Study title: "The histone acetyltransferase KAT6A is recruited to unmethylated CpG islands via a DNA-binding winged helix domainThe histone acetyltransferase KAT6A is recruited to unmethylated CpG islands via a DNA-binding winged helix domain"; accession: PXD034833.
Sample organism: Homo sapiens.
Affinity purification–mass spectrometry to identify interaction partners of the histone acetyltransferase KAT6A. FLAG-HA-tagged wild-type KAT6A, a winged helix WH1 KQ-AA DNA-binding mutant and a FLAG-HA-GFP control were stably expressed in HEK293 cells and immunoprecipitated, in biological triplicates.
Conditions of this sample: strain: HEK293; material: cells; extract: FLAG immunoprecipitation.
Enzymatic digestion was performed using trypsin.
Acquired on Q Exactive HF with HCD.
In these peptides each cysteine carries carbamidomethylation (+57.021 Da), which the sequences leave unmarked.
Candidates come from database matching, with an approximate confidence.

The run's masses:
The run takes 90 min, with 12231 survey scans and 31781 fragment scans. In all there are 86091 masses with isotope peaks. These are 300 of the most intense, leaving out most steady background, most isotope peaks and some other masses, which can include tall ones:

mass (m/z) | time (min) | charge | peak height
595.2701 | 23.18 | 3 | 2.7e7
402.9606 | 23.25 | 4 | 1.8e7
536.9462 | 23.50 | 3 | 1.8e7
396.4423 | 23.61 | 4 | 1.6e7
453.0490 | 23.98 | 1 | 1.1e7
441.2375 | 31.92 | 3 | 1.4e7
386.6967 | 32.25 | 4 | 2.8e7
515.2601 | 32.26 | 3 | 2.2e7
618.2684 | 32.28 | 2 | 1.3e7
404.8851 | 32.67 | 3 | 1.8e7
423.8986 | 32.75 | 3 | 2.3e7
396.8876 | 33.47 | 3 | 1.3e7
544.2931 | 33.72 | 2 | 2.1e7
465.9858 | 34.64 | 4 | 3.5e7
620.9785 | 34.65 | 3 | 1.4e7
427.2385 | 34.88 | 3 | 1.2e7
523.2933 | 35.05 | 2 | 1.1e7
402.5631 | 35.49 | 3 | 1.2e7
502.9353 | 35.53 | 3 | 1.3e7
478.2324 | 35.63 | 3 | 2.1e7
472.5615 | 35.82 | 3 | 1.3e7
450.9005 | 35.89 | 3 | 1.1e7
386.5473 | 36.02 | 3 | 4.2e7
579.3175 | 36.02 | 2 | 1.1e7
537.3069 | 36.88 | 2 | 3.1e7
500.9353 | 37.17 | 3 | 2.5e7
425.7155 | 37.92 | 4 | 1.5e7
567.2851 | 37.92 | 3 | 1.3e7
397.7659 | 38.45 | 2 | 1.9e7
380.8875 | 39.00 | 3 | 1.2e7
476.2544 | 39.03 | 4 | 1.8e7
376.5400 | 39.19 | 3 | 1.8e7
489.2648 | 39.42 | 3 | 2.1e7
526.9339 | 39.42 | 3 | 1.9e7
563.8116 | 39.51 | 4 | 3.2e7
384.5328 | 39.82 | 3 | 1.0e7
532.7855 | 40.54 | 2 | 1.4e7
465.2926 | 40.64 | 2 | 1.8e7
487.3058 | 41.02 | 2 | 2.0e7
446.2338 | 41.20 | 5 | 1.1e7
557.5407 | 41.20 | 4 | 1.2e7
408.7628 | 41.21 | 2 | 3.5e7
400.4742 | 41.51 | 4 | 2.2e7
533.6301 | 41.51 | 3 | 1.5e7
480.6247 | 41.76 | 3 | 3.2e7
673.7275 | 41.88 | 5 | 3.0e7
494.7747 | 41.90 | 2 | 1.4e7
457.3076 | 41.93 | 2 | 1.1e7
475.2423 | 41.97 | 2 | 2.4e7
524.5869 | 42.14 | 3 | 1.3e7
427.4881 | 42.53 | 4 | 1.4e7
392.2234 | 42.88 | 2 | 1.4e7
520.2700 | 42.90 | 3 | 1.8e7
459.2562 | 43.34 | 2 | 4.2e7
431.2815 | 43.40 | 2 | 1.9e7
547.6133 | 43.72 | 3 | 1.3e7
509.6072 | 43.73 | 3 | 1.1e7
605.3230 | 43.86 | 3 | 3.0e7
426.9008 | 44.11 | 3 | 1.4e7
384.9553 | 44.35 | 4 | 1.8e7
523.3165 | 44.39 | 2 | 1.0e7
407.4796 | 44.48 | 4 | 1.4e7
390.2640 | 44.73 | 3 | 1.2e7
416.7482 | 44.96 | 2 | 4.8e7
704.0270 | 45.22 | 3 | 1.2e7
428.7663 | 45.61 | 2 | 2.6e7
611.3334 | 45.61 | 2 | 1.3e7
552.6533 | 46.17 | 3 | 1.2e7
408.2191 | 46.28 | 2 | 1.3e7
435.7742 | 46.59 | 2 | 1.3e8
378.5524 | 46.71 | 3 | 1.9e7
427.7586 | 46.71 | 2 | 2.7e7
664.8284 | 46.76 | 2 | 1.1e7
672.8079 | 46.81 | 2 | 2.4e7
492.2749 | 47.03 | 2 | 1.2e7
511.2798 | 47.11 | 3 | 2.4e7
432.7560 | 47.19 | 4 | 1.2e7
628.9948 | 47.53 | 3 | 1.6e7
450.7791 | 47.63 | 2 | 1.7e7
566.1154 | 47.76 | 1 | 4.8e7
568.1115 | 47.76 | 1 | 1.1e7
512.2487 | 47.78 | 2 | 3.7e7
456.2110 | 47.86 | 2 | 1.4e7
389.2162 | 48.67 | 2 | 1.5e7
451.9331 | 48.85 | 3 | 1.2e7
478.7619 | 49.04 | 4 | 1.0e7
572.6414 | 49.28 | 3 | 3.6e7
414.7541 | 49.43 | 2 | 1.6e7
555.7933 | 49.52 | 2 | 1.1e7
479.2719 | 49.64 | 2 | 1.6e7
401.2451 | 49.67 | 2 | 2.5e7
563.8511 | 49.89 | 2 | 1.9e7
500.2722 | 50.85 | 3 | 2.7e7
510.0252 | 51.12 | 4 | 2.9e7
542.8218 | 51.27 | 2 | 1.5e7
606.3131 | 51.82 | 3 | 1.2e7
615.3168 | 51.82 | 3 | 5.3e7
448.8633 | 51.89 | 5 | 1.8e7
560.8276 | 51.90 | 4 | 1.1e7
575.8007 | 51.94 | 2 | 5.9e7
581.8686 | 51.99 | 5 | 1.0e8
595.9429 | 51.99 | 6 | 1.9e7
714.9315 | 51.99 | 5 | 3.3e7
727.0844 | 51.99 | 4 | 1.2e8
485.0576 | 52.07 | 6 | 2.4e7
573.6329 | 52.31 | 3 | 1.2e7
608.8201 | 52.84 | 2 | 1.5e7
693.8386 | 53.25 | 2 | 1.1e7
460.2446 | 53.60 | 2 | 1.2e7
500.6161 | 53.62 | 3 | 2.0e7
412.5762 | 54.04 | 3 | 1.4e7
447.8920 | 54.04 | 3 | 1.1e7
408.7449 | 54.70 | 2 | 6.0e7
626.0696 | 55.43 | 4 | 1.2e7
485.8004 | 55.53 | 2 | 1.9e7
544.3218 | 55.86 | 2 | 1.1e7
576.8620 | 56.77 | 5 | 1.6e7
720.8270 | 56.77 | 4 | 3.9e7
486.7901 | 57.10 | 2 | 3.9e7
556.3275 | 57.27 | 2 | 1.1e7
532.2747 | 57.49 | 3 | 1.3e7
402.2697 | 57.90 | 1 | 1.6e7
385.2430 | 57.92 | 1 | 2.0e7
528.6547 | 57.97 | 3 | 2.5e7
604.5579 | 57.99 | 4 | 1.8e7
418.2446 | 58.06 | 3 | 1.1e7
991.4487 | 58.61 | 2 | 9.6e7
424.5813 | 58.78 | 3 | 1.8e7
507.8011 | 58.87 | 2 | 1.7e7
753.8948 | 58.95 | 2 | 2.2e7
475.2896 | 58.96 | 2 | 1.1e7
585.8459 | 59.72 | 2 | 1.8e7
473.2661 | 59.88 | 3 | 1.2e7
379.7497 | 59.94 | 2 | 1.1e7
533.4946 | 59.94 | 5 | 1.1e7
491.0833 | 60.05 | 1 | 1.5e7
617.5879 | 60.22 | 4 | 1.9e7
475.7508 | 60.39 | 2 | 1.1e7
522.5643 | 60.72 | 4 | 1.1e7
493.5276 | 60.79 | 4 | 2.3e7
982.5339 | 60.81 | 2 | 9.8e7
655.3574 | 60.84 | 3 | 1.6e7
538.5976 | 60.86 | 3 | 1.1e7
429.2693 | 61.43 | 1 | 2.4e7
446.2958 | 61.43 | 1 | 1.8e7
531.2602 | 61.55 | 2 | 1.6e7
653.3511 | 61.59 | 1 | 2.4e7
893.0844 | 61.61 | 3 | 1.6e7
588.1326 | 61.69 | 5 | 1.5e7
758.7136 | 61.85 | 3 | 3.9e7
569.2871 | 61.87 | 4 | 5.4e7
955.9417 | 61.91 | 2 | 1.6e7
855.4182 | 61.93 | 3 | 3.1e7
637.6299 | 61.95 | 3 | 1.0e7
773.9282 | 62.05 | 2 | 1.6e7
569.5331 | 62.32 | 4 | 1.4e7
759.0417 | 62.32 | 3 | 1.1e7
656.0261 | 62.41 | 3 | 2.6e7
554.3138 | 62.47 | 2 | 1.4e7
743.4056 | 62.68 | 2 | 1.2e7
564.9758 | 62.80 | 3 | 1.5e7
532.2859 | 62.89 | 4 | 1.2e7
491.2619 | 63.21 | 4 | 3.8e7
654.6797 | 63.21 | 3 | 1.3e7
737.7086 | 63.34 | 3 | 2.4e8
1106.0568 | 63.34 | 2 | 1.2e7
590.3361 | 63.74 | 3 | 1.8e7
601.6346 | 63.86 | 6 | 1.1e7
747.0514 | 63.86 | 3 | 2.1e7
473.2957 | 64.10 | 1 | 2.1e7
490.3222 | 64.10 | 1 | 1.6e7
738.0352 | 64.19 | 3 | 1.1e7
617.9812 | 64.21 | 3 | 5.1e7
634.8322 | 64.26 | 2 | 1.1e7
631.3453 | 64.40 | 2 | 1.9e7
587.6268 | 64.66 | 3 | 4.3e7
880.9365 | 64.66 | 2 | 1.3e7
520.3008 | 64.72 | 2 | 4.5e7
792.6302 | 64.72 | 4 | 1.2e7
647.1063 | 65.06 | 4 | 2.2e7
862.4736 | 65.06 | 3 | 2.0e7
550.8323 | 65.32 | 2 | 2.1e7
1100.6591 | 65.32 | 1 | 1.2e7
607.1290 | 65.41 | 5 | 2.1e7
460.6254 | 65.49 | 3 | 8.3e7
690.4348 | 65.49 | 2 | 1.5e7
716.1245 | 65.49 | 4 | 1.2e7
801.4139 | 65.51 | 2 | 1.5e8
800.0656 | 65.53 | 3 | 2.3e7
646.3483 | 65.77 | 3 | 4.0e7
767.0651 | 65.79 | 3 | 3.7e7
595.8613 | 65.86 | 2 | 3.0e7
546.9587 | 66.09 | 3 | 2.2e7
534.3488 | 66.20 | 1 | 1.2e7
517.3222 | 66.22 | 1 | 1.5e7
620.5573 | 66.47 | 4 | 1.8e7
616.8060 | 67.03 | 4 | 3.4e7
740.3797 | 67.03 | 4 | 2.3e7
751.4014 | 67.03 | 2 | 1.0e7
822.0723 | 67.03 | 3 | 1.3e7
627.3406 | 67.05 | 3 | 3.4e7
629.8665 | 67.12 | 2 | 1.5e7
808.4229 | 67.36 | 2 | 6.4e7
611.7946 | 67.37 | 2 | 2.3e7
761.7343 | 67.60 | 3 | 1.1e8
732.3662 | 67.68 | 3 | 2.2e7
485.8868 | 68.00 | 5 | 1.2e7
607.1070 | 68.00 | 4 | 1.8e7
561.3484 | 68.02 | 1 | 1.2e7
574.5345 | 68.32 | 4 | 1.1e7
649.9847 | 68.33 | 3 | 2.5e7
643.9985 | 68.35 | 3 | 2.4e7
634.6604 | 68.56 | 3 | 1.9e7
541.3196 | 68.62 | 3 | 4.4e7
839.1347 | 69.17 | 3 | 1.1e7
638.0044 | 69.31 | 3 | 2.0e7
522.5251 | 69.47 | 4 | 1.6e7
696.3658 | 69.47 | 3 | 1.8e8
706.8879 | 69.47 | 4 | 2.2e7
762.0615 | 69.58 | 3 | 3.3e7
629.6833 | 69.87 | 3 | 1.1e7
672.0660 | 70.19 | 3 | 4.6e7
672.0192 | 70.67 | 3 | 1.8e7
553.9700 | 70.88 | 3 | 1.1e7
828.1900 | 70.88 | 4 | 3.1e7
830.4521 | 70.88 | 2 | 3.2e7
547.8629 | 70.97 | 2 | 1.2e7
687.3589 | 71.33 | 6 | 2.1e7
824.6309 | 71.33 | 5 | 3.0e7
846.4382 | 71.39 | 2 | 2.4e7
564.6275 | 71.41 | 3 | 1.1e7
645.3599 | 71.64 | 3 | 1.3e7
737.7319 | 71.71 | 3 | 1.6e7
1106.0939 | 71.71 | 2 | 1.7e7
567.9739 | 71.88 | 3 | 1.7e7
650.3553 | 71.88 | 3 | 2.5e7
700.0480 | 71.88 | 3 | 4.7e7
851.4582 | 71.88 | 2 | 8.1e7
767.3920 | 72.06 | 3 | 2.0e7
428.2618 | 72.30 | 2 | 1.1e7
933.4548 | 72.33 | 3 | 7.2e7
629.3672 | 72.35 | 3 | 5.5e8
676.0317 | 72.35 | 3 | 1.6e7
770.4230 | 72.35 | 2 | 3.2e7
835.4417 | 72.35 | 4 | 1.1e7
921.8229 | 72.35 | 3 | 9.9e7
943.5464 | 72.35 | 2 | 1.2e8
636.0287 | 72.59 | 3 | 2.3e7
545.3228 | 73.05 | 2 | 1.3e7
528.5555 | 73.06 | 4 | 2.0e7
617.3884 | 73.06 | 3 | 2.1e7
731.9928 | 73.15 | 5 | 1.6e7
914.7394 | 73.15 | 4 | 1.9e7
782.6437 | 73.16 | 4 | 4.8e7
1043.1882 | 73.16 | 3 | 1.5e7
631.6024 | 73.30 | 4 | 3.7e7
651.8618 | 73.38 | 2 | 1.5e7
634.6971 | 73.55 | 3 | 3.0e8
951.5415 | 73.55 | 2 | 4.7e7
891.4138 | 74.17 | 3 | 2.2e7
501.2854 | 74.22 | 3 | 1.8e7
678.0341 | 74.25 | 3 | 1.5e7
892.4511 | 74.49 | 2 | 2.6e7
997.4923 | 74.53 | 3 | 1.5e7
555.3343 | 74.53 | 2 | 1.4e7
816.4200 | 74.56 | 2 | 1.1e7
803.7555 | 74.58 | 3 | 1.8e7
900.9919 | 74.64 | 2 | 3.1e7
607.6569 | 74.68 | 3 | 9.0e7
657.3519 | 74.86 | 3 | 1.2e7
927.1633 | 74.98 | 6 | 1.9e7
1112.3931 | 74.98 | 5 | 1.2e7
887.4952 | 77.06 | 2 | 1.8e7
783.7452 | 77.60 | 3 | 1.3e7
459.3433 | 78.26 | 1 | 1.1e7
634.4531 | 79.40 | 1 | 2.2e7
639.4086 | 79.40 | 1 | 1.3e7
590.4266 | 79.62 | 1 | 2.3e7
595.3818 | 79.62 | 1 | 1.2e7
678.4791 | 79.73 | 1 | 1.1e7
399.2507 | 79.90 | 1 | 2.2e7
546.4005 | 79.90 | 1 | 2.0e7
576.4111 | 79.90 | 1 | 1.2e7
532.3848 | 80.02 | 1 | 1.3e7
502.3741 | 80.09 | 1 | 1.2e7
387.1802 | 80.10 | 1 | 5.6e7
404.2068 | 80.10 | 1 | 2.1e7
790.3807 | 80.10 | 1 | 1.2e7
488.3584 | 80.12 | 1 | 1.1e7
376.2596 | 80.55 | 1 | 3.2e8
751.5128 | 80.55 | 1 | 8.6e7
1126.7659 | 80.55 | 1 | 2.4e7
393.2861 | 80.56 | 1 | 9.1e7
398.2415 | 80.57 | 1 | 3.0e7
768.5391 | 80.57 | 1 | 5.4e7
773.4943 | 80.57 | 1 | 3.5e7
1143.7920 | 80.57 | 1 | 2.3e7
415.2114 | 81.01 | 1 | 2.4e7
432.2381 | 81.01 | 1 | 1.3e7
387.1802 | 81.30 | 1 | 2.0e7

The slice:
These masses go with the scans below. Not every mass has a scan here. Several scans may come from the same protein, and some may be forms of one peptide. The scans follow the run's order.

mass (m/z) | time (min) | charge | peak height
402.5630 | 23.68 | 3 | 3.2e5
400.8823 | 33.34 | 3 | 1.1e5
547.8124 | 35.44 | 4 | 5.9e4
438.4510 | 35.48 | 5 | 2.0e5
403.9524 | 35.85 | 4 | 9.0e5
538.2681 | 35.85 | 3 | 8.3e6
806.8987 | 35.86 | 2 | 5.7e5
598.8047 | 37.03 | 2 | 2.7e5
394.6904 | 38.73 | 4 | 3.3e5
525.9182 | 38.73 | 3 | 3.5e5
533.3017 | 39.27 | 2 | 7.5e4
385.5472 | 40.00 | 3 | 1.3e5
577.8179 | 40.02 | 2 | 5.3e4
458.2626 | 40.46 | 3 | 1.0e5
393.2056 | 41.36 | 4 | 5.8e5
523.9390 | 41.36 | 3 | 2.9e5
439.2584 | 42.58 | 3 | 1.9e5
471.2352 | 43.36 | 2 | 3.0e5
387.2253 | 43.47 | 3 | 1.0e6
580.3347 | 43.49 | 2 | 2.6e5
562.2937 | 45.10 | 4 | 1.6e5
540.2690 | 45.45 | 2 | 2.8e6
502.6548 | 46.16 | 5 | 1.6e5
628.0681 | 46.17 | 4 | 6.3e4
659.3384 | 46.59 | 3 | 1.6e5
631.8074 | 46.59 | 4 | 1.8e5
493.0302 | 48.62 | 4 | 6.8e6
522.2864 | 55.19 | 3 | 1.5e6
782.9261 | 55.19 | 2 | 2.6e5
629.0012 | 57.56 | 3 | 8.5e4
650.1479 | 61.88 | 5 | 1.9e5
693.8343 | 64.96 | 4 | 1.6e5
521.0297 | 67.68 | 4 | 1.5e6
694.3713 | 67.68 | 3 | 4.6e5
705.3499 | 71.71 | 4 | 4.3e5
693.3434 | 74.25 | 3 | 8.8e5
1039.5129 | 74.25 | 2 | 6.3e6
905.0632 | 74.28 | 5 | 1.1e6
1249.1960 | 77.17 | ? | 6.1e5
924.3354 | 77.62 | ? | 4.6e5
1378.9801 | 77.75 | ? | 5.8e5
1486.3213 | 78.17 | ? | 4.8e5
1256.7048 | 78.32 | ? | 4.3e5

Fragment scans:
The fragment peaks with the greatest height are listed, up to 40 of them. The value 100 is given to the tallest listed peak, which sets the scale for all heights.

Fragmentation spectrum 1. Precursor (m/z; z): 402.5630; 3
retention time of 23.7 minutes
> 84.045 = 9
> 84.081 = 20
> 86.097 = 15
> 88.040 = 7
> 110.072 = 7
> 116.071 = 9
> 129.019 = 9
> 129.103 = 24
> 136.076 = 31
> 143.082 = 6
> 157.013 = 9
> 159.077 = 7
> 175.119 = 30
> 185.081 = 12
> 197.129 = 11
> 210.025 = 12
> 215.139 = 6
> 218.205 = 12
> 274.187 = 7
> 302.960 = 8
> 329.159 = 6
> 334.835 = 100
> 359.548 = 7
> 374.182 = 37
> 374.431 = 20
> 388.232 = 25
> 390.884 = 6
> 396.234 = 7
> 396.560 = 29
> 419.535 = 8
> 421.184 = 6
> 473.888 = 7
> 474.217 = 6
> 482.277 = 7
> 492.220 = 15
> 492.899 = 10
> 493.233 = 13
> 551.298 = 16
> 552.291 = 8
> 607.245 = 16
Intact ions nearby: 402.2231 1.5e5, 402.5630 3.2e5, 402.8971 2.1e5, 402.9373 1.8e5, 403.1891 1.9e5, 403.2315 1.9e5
Potential peptides:
1) ELRQKYNVR - secure
Fragment annotation:
imm(Y)	136.076
y1	175.119
prec-H2O 3+	396.560
y3	388.232
imm(K-NH3)	84.081
y4	551.298
imm(L/I)	86.097
imm(E-H2O)	84.045
y8 3+	359.548
y7 2+	482.277
y2	274.187
a2	215.139

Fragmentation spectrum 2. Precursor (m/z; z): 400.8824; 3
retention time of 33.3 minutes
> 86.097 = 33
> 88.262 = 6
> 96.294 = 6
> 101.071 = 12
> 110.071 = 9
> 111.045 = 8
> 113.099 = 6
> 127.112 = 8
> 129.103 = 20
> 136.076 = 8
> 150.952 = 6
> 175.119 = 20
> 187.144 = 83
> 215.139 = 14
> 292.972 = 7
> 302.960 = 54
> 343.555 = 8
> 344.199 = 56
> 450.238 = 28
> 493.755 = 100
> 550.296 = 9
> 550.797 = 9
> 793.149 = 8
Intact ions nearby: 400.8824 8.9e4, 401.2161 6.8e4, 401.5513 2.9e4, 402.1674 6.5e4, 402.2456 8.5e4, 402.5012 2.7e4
Potential peptides:
1) TLSPDQRVER - secure
Fragment annotation:
y8 2+	493.755
a2	187.144
y5 2+	344.199
imm(L/I)	86.097
y7 2+	450.238
y1	175.119
b2	215.139
imm(Q)	101.071
y9 2+ isotope	550.797
y9 2+	550.296

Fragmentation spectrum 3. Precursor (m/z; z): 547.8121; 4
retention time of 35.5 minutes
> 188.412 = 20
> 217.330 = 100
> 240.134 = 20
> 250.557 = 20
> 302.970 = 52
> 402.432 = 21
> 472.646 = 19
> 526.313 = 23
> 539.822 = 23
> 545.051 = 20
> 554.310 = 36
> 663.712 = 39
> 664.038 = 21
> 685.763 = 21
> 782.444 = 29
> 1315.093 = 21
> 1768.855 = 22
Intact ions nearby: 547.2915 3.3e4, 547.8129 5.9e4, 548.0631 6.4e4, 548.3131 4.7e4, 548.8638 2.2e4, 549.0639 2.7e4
Potential peptides:
1) AKKEAPPMEKPEVVKTHLR - probable
Fragment annotation:
y17 3+	663.712
y14 3+	554.310
y13 2+	782.444
y4	526.313
y9 2+	539.822

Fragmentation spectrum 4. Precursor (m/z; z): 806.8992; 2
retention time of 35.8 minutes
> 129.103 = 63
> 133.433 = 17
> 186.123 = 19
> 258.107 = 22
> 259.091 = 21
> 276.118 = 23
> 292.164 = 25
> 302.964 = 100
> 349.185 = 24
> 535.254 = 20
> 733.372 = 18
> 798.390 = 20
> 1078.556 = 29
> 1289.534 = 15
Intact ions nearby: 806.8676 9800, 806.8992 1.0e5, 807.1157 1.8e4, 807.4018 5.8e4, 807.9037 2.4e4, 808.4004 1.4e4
Potential peptides:
1) GKYKEETIEKMQE - probable
Fragment annotation:
b9	1078.556
internal KY	292.164
b3	349.185
y2	276.118
y2-H2O	258.107
y2-NH3	259.091
y4	535.254
prec-NH3 2+	798.390
b2	186.123
b12 2+	733.372

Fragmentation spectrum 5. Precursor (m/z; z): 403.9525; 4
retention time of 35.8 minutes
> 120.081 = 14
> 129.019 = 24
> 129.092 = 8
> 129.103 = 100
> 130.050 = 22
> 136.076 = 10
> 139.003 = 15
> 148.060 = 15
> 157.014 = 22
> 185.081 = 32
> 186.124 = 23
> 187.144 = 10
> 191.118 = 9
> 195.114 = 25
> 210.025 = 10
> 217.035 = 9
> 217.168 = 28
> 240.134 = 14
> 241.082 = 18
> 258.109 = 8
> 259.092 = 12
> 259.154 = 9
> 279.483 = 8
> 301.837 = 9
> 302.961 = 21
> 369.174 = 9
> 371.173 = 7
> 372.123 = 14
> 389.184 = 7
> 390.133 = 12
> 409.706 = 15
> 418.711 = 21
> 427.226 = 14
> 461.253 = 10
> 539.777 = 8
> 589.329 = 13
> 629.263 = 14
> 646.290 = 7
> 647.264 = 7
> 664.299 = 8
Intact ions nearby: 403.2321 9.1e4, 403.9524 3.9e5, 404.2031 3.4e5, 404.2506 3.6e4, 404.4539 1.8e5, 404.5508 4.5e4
Potential peptides:
1) GKYKEETIEKMQE - probable
Fragment annotation:
b2	186.124
y1-H2O	130.050
b7 2+	418.711
y1	148.060
b7-H2O 2+	409.706
y3-NH3	390.133
y2-NH3	259.092
imm(Y)	136.076
b9 2+	539.777
y2-H2O	258.109
y5	664.299
internal EKM-H2O	371.173
internal EKM	389.184
y5-H2O	646.290
y5-NH3	647.264

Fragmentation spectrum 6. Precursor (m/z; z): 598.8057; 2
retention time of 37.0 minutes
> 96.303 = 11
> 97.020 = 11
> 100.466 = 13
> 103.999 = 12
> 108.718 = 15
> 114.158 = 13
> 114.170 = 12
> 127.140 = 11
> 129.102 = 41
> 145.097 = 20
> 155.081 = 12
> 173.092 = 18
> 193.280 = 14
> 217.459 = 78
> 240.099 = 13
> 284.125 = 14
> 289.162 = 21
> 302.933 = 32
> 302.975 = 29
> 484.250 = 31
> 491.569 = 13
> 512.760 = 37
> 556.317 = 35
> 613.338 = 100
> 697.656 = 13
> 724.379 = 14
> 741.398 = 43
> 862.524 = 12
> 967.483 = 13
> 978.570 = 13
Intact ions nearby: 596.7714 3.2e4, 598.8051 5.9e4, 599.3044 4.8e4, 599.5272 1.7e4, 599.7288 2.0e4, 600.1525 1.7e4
Potential peptides:
1) TAGPEQGPGLGGR - secure
Fragment annotation:
y7	613.338
y8	741.398
y11 2+	512.760
y6	556.317
y10 2+	484.250
y3	289.162
a2	145.097
b2	173.092
internal GPE	284.125
y8-NH3	724.379
y10	967.483
b2-H2O	155.081

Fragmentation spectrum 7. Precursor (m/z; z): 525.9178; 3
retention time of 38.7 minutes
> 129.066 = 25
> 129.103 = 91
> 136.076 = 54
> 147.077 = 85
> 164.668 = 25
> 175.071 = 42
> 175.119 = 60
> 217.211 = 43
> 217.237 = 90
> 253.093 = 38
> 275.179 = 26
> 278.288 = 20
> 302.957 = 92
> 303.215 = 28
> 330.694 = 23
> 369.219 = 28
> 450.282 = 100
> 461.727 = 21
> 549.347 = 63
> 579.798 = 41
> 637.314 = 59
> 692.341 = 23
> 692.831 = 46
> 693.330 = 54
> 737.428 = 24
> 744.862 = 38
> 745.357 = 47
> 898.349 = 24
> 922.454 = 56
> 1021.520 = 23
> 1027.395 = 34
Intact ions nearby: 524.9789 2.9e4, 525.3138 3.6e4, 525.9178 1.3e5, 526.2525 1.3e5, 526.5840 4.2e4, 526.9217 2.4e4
Potential peptides:
1) SSQDHVDEEVFKR - secure
Fragment annotation:
y3	450.282
a2	147.077
y4	549.347
y1	175.119
y10 2+	637.314
y7	922.454
y11-NH3 2+ isotope	693.330
y12 2+ isotope	745.357
y11-NH3 2+	692.831
b2	175.071
y9 2+	579.798
internal DH	253.093
y12 2+	744.862
b9	1027.395
y2	303.215
y4 2+	275.179
b8	898.349
y11-H2O 2+	692.341
y8	1021.520
y5-H2O 2+	330.694
y7 2+	461.727

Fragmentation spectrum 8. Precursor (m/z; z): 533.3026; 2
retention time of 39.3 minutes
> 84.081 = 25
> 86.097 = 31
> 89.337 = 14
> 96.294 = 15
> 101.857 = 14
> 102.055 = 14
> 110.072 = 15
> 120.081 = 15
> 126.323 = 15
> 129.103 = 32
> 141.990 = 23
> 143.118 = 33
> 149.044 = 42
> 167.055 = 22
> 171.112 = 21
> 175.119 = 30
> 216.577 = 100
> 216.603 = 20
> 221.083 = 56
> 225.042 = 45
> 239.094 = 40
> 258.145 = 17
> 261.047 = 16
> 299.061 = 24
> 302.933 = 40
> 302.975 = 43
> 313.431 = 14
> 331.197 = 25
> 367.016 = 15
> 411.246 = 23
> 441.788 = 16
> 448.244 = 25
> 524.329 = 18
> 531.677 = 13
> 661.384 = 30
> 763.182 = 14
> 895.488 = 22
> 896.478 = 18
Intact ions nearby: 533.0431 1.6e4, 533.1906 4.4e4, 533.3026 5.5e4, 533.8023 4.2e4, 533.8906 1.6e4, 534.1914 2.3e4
Potential peptides:
1) AVSFHLVHR - secure
Fragment annotation:
a2	143.118
imm(L/I)	86.097
y5	661.384
y1	175.119
y7 2+	448.244
y5 2+	331.197
y3	411.246
y7	895.488
b2	171.112
y4	524.329
b3	258.145
imm(H)	110.072
imm(F)	120.081

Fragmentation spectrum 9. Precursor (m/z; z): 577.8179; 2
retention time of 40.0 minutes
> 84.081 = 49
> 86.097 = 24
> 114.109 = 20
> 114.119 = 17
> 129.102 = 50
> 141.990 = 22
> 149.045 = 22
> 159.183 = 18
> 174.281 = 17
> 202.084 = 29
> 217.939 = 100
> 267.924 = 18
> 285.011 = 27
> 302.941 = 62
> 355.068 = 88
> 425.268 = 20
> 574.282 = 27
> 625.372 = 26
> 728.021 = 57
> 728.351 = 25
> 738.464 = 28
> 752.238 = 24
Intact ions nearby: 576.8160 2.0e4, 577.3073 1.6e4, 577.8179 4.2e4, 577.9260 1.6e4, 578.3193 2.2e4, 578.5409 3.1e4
Potential peptides:
1) NSSQLTVHLR - probable
Fragment annotation:
b2	202.084
y6	738.464
y5	625.372
imm(L/I)	86.097
y3	425.268

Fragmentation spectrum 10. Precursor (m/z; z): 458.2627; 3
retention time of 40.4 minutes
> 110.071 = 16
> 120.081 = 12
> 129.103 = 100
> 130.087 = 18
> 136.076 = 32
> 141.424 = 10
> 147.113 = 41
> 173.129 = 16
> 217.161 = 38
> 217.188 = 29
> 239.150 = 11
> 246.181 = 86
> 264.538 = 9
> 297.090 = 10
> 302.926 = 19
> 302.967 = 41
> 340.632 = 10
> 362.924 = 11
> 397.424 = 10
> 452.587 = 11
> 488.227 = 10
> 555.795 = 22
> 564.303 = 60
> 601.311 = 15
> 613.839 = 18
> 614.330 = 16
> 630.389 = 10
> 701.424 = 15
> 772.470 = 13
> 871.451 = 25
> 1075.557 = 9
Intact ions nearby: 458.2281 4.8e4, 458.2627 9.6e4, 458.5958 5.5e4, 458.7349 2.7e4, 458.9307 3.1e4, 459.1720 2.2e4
Potential peptides:
1) KQCALAALRDVK - secure
Fragment annotation:
y1-H2O	129.103
y2	246.181
b10 2+	564.303
y1	147.113
b10-NH3 2+	555.795
b11 2+	613.839
y1-NH3	130.087
y11-NH3 2+	614.330
y6	701.424
b5	601.311
y7	772.470
b2-H2O	239.150
prec-NH3 3+	452.587
y5	630.389
b4	488.227

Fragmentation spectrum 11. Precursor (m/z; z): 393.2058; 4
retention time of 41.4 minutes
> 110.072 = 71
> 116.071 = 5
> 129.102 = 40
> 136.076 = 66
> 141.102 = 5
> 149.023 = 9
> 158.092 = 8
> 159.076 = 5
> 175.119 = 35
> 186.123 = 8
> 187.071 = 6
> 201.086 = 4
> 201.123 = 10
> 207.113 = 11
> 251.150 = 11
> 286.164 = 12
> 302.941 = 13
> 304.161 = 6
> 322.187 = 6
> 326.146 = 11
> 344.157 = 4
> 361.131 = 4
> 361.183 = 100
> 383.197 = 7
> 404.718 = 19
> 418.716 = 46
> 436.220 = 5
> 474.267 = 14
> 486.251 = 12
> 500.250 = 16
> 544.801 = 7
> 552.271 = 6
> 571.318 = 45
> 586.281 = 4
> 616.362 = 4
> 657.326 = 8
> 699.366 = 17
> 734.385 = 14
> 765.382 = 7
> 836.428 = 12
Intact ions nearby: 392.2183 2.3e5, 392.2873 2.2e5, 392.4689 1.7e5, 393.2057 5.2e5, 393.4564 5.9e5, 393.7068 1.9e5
Potential peptides:
1) AGKAEELHYPLGER - secure
Fragment annotation:
y3	361.183
imm(H)	110.072
imm(Y)	136.076
b8 2+	418.716
y5	571.318
y1	175.119
b7	699.366
b9 2+	500.250
y4	474.267
y6	734.385
y5 2+	286.164
b8	836.428
internal LH	251.150
y11 2+	657.326
internal GK	186.123
y1-NH3	158.092
internal GE	187.071
y2	304.161
y7 2+	436.220
internal GE-CO	159.076
internal AE	201.086
b6	586.281
y3-NH3	344.157

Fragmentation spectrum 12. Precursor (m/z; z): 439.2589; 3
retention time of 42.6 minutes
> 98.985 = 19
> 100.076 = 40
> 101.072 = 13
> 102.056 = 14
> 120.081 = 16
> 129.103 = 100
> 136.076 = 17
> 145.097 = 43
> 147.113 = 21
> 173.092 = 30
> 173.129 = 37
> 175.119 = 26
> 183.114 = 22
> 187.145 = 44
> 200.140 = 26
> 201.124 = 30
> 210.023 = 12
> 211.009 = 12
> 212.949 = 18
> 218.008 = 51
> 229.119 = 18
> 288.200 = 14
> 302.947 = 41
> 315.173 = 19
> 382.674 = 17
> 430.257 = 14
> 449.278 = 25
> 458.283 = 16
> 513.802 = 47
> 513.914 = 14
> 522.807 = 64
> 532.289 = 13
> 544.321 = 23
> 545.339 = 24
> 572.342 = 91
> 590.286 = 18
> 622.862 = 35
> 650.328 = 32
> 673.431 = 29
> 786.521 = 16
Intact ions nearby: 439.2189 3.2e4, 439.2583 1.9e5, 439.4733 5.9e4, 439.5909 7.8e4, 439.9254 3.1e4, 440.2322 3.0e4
Potential peptides:
1) ATVEELKEKLR - secure
Fragment annotation:
y9 2+	572.342
y8 2+	522.807
y8-H2O 2+	513.802
a2	145.097
internal TV-CO	173.129
y10 2+	622.862
b2	173.092
internal TV	201.124
y5	673.431
y3-NH3 2+	200.140
y1	175.119
y7-H2O 2+	449.278
y4	545.339
internal TV-H2O	183.114
internal VE	229.119
y7 2+	458.283
y6	786.521
y2	288.200
imm(E)	102.056

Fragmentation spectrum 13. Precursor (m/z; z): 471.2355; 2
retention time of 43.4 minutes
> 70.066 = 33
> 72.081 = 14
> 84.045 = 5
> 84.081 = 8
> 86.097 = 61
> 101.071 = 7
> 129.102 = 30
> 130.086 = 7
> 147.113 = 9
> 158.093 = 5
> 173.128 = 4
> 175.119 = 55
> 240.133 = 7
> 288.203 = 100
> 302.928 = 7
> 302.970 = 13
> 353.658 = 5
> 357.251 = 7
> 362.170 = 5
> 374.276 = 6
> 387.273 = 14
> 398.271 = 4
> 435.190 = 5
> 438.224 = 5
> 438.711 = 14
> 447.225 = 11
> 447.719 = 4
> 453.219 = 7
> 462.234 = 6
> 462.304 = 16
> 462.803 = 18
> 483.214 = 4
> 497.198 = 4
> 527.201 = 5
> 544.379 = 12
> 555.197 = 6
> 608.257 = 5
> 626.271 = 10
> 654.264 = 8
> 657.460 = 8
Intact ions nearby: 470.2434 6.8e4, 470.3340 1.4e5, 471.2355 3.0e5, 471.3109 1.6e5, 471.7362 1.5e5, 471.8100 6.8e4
Potential peptides: no peptide assigned

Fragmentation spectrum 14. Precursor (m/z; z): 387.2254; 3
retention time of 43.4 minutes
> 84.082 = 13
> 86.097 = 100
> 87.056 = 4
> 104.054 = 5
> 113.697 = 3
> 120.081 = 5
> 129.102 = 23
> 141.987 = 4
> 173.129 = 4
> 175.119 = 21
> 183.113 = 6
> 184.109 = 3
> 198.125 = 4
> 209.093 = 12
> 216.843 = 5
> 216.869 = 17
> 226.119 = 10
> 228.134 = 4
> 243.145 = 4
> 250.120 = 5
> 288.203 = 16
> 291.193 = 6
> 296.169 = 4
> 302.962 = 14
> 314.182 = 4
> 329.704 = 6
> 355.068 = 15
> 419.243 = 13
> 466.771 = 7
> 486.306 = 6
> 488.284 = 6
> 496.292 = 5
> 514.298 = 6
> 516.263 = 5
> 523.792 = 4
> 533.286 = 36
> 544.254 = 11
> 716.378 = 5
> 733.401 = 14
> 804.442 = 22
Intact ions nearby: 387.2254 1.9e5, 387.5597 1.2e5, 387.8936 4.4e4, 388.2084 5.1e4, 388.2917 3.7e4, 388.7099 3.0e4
Potential peptides:
1) LNKASINMLR - secure
Fragment annotation:
imm(L/I)	86.097
y4	533.286
y7	804.442
y1	175.119
y2	288.203
y6	733.401
imm(K-NH3)	84.082
y3	419.243
y8 2+	466.771
a5	486.306
b5	514.298
b5-H2O	496.292
y4-NH3	516.263
y6-NH3	716.378
imm(M)	104.054
internal NKA	314.182
y9 2+	523.792
b2	228.134
imm(N)	87.056
internal NK	243.145

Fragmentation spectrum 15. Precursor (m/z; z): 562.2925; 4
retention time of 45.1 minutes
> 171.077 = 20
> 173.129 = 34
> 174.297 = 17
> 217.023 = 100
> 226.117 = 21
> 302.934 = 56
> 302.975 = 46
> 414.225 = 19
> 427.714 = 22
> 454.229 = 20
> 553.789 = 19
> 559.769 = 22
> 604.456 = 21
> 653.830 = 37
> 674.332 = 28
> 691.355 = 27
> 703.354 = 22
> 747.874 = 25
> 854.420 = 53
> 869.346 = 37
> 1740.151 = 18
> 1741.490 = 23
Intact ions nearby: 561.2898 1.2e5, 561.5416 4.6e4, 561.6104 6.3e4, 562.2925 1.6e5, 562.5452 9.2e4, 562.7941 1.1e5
Potential peptides:
1) KLLDENKSLSTYYQQCKK - uncertain
Fragment annotation:
y6	854.420
y5-NH3	674.332
y5	691.355
y8 2+	559.769
y6 2+	427.714

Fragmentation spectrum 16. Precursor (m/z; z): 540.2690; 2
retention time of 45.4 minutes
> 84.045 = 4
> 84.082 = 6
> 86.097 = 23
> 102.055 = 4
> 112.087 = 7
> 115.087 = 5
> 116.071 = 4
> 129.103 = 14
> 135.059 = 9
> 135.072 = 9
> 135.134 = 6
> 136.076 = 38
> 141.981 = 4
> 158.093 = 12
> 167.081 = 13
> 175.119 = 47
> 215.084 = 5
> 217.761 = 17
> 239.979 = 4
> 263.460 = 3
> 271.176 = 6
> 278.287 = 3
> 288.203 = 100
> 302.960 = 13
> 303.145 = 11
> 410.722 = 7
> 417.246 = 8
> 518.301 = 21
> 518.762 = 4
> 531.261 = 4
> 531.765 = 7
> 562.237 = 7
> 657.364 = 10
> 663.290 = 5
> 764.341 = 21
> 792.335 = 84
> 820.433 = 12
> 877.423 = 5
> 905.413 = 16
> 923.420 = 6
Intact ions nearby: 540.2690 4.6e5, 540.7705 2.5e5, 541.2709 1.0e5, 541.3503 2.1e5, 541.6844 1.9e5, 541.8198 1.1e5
Potential peptides:
1) (-17.03)-QMYRTEIR - secure
Fragment annotation:
y2	288.203
b6	792.335
y1	175.119
imm(Y)	136.076
imm(L/I)	86.097
a6	764.341
b7	905.413
y6-NH3	820.433
y1-NH3	158.093
y5-NH3	657.364
y3	417.246
b4	562.237
y6-NH3 2+	410.722
imm(R-NH3)	112.087
y2-NH3	271.176
b5	663.290
a2	215.084
a7	877.423
prec-H2O 2+	531.261
imm(E)	102.055
a1	84.045

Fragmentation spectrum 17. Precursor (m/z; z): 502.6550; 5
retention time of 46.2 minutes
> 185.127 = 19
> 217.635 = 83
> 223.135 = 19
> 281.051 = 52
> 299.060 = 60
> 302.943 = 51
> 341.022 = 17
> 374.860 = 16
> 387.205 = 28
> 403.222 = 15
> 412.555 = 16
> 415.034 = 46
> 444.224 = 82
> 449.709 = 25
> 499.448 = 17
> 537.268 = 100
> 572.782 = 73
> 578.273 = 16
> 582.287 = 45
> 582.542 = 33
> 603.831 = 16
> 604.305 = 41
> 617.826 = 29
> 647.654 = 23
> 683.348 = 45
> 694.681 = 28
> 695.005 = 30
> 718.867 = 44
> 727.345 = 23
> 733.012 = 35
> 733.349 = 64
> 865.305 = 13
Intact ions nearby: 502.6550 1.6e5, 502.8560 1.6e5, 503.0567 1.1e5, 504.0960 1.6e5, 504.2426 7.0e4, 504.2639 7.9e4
Potential peptides:
1) ALKDAAEHRELMAWNQAENRR - secure
Fragment annotation:
y8 2+	537.268
y7 2+	444.224
y9 2+	572.782
y18 3+ isotope	733.349
b12 2+	683.348
b13 2+	718.867
y14 3+	604.305
y18 3+	733.012
b11 2+	617.826
y6 2+	387.205
y17 3+	694.681
b2	185.127
y3 2+	223.135

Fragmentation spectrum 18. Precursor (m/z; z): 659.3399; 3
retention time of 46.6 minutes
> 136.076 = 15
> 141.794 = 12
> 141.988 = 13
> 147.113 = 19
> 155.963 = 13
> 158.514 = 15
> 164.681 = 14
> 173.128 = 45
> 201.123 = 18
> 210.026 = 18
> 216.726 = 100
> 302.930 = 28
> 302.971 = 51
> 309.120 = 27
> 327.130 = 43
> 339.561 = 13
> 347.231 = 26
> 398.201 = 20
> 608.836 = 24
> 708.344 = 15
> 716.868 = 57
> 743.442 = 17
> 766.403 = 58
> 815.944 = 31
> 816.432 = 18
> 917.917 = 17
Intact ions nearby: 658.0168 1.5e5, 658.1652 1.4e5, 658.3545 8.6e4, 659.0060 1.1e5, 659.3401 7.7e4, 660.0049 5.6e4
Potential peptides:
1) ESQVVSENGQEKVVDLSK with an M+1 precursor - probable
Fragment annotation:
y14 2+	766.403
y13 2+	716.868
b3-H2O	327.130
y15 2+	815.944
y3	347.231
y11 2+	608.836
y1	147.113
y13-NH3 2+	708.344

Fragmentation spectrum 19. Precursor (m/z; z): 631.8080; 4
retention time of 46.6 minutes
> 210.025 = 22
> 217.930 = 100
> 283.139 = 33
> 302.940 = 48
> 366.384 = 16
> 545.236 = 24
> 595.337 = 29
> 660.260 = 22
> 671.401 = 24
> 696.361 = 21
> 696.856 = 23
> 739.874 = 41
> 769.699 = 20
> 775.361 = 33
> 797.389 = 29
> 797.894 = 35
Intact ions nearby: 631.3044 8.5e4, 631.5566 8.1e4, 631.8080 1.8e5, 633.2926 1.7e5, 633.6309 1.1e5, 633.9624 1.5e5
Potential peptides:
1) VVPGQFDDADSSDSENRDLKTVK with an M+2 precursor - uncertain
Fragment annotation:
y13 2+	739.874
y14 2+ isotope	797.894
internal PGQ	283.139
y21 3+	775.361
y14 2+	797.389
y10 2+	595.337
internal PGQFD	545.236
internal PGQFDD	660.260
y12 2+	696.361

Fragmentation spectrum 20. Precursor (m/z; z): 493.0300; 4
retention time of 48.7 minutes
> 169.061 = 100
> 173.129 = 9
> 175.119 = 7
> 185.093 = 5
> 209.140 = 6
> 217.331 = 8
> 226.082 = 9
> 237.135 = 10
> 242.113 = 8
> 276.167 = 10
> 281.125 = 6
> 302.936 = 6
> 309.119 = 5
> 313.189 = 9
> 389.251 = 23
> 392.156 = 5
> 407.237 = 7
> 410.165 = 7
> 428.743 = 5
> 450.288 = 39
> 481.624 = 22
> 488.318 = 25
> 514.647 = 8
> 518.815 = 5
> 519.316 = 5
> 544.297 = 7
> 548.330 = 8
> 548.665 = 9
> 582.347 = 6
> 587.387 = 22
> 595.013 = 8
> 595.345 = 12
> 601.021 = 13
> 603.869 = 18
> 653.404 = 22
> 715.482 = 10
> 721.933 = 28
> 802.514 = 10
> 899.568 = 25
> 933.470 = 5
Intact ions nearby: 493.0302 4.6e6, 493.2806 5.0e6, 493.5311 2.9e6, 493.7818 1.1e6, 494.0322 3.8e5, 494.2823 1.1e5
Potential peptides:
1) AN(-17.03)GTTVHVGIHPSKVVITR - favoured
Fragment annotation:
b2	169.061
y8 2+	450.288
y13 2+	721.933
y8	899.568
y4	488.318
y3	389.251
y12 2+	653.404
y13 3+	481.624
y5	587.387
y11 2+	603.869
y17 3+	601.021
y6	715.482
internal VH	237.135
y7	802.514
y2	276.167
internal PSK	313.189
y15 3+ isotope	548.665
b3	226.082
y14 3+	514.647
y15 3+	548.330
internal HVGI	407.237
b5-H2O	410.165
y1	175.119
internal VH-CO	209.140
internal PS	185.093
y9 2+ isotope	519.316
y9 2+	518.815
b4-H2O	309.119
b10	933.470

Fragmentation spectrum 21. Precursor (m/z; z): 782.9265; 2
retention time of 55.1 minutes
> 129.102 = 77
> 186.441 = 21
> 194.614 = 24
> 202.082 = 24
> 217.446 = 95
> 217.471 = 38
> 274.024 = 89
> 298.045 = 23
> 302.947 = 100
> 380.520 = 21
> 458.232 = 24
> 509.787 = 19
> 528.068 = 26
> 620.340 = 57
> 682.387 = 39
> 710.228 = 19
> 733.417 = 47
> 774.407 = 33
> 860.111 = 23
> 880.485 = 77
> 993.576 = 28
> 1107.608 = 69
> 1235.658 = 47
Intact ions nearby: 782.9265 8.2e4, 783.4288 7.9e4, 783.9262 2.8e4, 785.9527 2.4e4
Potential peptides:
1) SNKQNLFLGSLTSR - secure
Fragment annotation:
y8	880.485
y10	1107.608
y6	620.340
y11	1235.658
y7	733.417
y12 2+	682.387
prec-NH3 2+	774.407
y9	993.576
b4	458.232
b2	202.082

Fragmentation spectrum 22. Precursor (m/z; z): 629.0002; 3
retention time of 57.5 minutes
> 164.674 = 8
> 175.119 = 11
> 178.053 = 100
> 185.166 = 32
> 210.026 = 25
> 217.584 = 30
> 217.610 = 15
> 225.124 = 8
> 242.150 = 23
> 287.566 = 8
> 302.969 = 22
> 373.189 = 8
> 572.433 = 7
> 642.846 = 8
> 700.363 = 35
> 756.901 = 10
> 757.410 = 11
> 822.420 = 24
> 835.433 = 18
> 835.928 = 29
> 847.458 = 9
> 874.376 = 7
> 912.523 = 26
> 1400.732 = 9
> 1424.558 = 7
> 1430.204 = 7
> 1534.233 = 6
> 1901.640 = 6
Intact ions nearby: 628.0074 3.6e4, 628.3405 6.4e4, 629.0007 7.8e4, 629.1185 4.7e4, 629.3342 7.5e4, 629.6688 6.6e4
Potential peptides:
1) IQMIN(+0.98)GSDLPKVSTQPR - probable
Fragment annotation:
y13 2+	700.363
y8	912.523
y15 2+	822.420
b2	242.150
y14 2+ isotope	757.410
y1	175.119
y14 2+	756.901
y12 2+	642.846
b3	373.189
b2-NH3	225.124

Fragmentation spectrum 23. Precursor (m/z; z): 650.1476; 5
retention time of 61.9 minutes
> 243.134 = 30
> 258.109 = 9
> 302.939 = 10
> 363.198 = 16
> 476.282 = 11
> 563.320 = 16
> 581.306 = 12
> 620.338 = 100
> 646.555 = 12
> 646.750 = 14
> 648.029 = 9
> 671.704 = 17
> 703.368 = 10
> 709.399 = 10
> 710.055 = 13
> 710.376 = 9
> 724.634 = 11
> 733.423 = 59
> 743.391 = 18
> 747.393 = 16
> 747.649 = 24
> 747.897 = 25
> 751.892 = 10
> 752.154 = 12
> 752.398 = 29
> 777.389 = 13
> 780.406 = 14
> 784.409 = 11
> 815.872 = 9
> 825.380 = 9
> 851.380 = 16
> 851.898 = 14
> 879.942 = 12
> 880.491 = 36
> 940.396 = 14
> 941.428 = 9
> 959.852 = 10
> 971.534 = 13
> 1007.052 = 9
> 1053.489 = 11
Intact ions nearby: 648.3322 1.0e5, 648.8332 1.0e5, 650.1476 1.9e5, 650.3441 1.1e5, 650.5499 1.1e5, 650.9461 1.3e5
Compared with scan 21, this peptide measures about 1681.86 Da heavier. The peaks in common include scan 21's y6, y7 and y8.
Potential peptides:
1) LEQEEQQRLAELSKSNKQNLFLGSLTSR - probable
Fragment annotation:
y6	620.338
y7	733.423
y8	880.491
b2	243.134
y5	563.320
y3	363.198
prec-NH3 5+	646.750
y4	476.282
internal EQ	258.109

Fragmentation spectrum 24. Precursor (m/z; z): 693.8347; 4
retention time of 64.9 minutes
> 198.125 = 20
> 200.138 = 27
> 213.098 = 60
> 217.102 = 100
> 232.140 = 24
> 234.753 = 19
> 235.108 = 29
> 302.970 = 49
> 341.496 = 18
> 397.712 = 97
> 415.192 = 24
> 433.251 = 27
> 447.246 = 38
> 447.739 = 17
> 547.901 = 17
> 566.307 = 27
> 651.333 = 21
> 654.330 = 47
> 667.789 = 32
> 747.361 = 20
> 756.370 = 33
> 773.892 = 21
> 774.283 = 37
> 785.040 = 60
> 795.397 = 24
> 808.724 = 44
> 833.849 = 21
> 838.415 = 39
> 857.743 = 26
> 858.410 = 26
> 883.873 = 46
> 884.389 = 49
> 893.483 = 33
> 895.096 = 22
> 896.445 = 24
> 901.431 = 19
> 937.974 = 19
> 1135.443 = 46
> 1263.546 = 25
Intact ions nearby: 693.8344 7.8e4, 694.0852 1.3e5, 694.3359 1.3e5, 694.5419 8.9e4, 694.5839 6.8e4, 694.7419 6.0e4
Potential peptides:
1) NKVSHIDVITAEMAKDFVEDDTTHG - probable
Fragment annotation:
b7 2+	397.712
y2	213.098
y10	1135.443
y16 2+	883.873
b8 2+	447.246
y7	774.283
b8	893.483
y12 2+	667.789
b5	566.307
y11	1263.546
y4	415.192

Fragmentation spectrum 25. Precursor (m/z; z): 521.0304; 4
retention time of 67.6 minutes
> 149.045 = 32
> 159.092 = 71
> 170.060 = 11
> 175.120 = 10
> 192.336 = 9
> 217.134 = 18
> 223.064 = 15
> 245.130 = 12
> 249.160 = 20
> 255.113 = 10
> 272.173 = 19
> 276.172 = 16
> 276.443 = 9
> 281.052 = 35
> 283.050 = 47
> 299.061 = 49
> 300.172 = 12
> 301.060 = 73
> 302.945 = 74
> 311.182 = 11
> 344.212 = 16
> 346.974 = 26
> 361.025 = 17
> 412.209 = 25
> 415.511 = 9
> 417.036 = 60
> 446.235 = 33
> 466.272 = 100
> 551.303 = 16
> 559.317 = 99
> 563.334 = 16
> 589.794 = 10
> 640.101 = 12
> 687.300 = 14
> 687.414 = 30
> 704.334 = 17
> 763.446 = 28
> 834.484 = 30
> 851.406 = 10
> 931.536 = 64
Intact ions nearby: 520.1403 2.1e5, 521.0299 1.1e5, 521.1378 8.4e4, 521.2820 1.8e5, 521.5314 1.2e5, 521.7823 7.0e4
Potential peptides:
1) FKEANNFLWPFKLSSPR - secure
Fragment annotation:
y8 2+	466.272
y5	559.317
imm(W)	159.092
y8	931.536
y4	446.235
y7	834.484
y6	687.414
y2	272.173
internal PF-CO	217.134
b6	704.334
b2	276.172
y6 2+	344.212
b6-NH3	687.300
internal PF	245.130
internal LW	300.172
y8 3+	311.182
b7	851.406
y1	175.120

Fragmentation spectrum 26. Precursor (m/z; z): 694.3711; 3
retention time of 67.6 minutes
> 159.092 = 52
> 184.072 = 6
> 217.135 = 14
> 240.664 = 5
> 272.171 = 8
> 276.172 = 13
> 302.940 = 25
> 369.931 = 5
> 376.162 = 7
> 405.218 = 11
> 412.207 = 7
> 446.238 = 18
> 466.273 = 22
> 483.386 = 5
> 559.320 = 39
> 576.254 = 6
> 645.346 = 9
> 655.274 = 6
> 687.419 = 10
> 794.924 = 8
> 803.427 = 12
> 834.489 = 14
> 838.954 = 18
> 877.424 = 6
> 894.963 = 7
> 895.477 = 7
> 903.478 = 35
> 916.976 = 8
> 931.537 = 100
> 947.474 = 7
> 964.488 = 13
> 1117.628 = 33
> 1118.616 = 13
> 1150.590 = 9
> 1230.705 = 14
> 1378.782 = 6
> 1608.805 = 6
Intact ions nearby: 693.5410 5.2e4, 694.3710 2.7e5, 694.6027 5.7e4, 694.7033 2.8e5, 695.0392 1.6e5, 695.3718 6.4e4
The same neutral mass as scan 25, in a different charge state and at about the same time. Recurring here: that scan's b2, y2, y4, y5, y6, y7, y8 and y8 2+.
Potential peptides:
1) FKEANNFLWPFKLSSPR - secure
Fragment annotation:
y8	931.537
imm(W)	159.092
y5	559.320
y15 2+	903.478
y9	1117.628
y8 2+	466.273
y4	446.238
y14 2+	838.954
y10	1230.705
y7	834.489
b2	276.172
b8	964.488
y13 2+	803.427
b3	405.218
y6	687.419
b9	1150.590
y2	272.171
y13-NH3 2+	794.924
internal NNF	376.162
b8-NH3	947.474
y15-NH3 2+	894.963

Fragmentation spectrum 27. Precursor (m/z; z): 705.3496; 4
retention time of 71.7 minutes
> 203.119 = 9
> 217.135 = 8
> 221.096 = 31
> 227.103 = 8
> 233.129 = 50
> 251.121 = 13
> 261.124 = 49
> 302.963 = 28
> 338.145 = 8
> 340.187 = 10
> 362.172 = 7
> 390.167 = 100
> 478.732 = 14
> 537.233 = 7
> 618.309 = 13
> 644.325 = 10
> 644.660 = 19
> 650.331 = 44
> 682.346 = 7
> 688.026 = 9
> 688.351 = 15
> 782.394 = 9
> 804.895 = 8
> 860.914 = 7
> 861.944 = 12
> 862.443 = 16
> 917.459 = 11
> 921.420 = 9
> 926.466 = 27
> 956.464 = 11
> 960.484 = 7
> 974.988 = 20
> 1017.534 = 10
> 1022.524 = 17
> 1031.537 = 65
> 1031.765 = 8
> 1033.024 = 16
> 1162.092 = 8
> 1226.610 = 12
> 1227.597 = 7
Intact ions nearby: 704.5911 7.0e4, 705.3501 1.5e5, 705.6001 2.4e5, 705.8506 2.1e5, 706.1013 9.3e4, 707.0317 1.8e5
Potential peptides:
1) EAHFVRTN(+0.98)GKEPELLEPIPYEFMA - probable
Fragment annotation:
internal PYE	390.167
b18 2+	1031.537
b17 3+	650.331
y2	221.096
b16 2+	926.466
b17 2+	974.988
b18-H2O 2+	1022.524
b15 2+ isotope	862.443
b8 2+	478.732
b15 2+	861.944
b8	956.464
b16-H2O 2+	917.459
internal PEL	340.187
b18 3+	688.026
b3	338.145
internal PYEF	537.233

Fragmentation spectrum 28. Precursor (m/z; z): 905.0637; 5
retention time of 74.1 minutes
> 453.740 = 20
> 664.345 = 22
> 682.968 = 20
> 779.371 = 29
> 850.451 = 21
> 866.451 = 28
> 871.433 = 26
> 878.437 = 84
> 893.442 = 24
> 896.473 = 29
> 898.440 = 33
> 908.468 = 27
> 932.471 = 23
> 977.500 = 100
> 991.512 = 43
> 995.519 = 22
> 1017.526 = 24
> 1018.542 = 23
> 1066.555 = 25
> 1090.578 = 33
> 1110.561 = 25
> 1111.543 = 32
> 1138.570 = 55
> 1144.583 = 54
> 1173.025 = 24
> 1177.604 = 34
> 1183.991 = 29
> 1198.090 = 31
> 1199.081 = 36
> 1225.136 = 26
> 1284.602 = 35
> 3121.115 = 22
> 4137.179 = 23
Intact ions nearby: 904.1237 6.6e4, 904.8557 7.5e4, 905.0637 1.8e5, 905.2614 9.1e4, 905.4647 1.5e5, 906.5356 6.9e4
Potential peptides: unassigned

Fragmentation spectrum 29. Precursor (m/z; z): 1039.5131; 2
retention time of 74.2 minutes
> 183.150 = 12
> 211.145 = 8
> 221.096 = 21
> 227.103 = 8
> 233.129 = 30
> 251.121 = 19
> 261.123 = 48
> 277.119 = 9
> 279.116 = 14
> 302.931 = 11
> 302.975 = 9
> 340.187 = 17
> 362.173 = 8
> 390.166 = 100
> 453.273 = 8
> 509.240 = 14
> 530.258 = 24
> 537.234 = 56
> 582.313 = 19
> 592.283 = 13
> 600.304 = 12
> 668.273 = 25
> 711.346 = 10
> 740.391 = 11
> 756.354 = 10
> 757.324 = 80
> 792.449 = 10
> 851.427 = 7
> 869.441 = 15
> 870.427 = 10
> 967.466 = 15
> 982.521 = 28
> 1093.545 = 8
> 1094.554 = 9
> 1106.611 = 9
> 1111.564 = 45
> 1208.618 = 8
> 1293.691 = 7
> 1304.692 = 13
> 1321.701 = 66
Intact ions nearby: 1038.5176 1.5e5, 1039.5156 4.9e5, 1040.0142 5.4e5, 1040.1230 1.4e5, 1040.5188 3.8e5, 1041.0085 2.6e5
Potential peptides:
1) TNGKEPELLEPIPYEFMA - probable
Fragment annotation:
internal PYE	390.166
y6	757.324
b12	1321.701
internal PYEF	537.234
internal PY	261.123
b10	1111.564
internal PY-CO	233.129
b9	982.521
internal PYEFM	668.273
b5	530.258
y2	221.096
internal PELLE	582.313
internal FM-CO	251.121
internal PEL	340.187
y8	967.466
b8	869.441
internal FM	279.116
internal PI-CO	183.150
internal PIPYE	600.304
b7	756.354
b10-H2O isotope	1094.554
internal EF	277.119
b10-H2O	1093.545
internal EP	227.103
b11	1208.618
internal PELL	453.273
internal PI	211.145
b8-H2O	851.427

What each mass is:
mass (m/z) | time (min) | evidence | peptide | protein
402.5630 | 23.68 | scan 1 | ELRQKYNVR | RPL26 (or a close relative)
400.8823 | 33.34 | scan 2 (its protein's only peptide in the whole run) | TLSPDQRVER | ING5 (rests on one peptide)
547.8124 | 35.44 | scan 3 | AKKEAPPMEKPEVVKTHLR | RPS15
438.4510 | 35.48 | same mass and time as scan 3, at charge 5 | AKKEAPPMEKPEVVKTHLR | RPS15
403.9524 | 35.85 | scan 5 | GKYKEETIEKMQE | RPL26
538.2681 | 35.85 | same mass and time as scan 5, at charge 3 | GKYKEETIEKMQE | RPL26
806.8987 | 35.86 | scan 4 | GKYKEETIEKMQE | RPL26
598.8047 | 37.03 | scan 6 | TAGPEQGPGLGGR | NOM1
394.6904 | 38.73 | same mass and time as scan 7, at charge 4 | SSQDHVDEEVFKR | RIOK1
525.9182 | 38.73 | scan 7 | SSQDHVDEEVFKR | RIOK1
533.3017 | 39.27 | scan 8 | AVSFHLVHR | LTV1
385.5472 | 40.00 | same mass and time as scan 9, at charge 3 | NSSQLTVHLR | ZFP64
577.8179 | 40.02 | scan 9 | NSSQLTVHLR | ZFP64
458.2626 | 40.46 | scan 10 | KQCALAALRDVK | PFKFB3
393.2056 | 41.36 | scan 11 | AGKAEELHYPLGER | RCN2
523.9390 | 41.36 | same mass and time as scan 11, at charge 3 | AGKAEELHYPLGER | RCN2
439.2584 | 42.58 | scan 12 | ATVEELKEKLR | LUC7L3
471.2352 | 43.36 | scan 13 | no label | -
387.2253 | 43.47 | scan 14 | LNKASINMLR | RPL7
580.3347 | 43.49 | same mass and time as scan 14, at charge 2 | LNKASINMLR | RPL7
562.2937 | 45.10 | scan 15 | KLLDENKSLSTYYQQCKK (uncertain) | MAP3K7, if the peptide is right
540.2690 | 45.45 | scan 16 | (-17.03)-QMYRTEIR | RPL7
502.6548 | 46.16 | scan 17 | ALKDAAEHRELMAWNQAENRR | MRPS26
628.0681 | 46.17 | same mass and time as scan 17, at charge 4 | ALKDAAEHRELMAWNQAENRR | MRPS26
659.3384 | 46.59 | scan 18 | ESQVVSENGQEKVVDLSK with an M+1 precursor | CHD7
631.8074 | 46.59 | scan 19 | VVPGQFDDADSSDSENRDLKTVK with an M+2 precursor (uncertain) | RIOK1, if the peptide is right
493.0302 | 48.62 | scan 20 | AN(-17.03)GTTVHVGIHPSKVVITR (uncertain) | RPL26 (or a close relative), if the peptide is right
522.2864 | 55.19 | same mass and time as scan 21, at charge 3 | SNKQNLFLGSLTSR | TIMM50
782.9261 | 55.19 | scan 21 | SNKQNLFLGSLTSR | TIMM50
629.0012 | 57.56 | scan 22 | IQMIN(+0.98)GSDLPKVSTQPR | LTV1
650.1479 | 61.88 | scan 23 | LEQEEQQRLAELSKSNKQNLFLGSLTSR | TIMM50
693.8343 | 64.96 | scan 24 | NKVSHIDVITAEMAKDFVEDDTTHG | SMC3
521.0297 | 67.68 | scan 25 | FKEANNFLWPFKLSSPR | RPL7
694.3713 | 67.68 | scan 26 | FKEANNFLWPFKLSSPR | RPL7
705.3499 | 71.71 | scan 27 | EAHFVRTN(+0.98)GKEPELLEPIPYEFMA | RPL21
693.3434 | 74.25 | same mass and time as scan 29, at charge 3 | TNGKEPELLEPIPYEFMA | RPL21
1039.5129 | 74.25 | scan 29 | TNGKEPELLEPIPYEFMA | RPL21
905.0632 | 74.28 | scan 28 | no label | -
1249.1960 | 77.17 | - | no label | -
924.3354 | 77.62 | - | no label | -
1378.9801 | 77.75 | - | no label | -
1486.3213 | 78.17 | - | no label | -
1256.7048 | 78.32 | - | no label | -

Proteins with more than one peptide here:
- Scans 1, 4 and 5: 2 peptides of Large ribosomal subunit protein uL24 (RPL26, P61254). These scans cover residues 37-45 and 133-145 of its 145 residues. 1 of the peptides could also come from a close relative. Scan 20 may belong here too.
- Scans 8 and 22: 2 peptides of Protein LTV1 homolog (LTV1, Q96GA3). These scans cover residues 15-23 and 402-418 of its 475 residues.
- Scans 14, 16, 25 and 26: 3 peptides of Large ribosomal subunit protein uL30 (RPL7, P18124). These scans cover residues 63-70, 125-134 and 201-217 of its 248 residues.
- Scans 21 and 23: 2 peptides of Mitochondrial import inner membrane translocase subunit TIM50 (TIMM50, Q3ZCQ8). These scans cover residues 318-345 of its 353 residues.
- Scans 27 and 29: 2 peptides of Large ribosomal subunit protein eL21 (RPL21, P46778). These scans cover residues 137-160 of its 160 residues.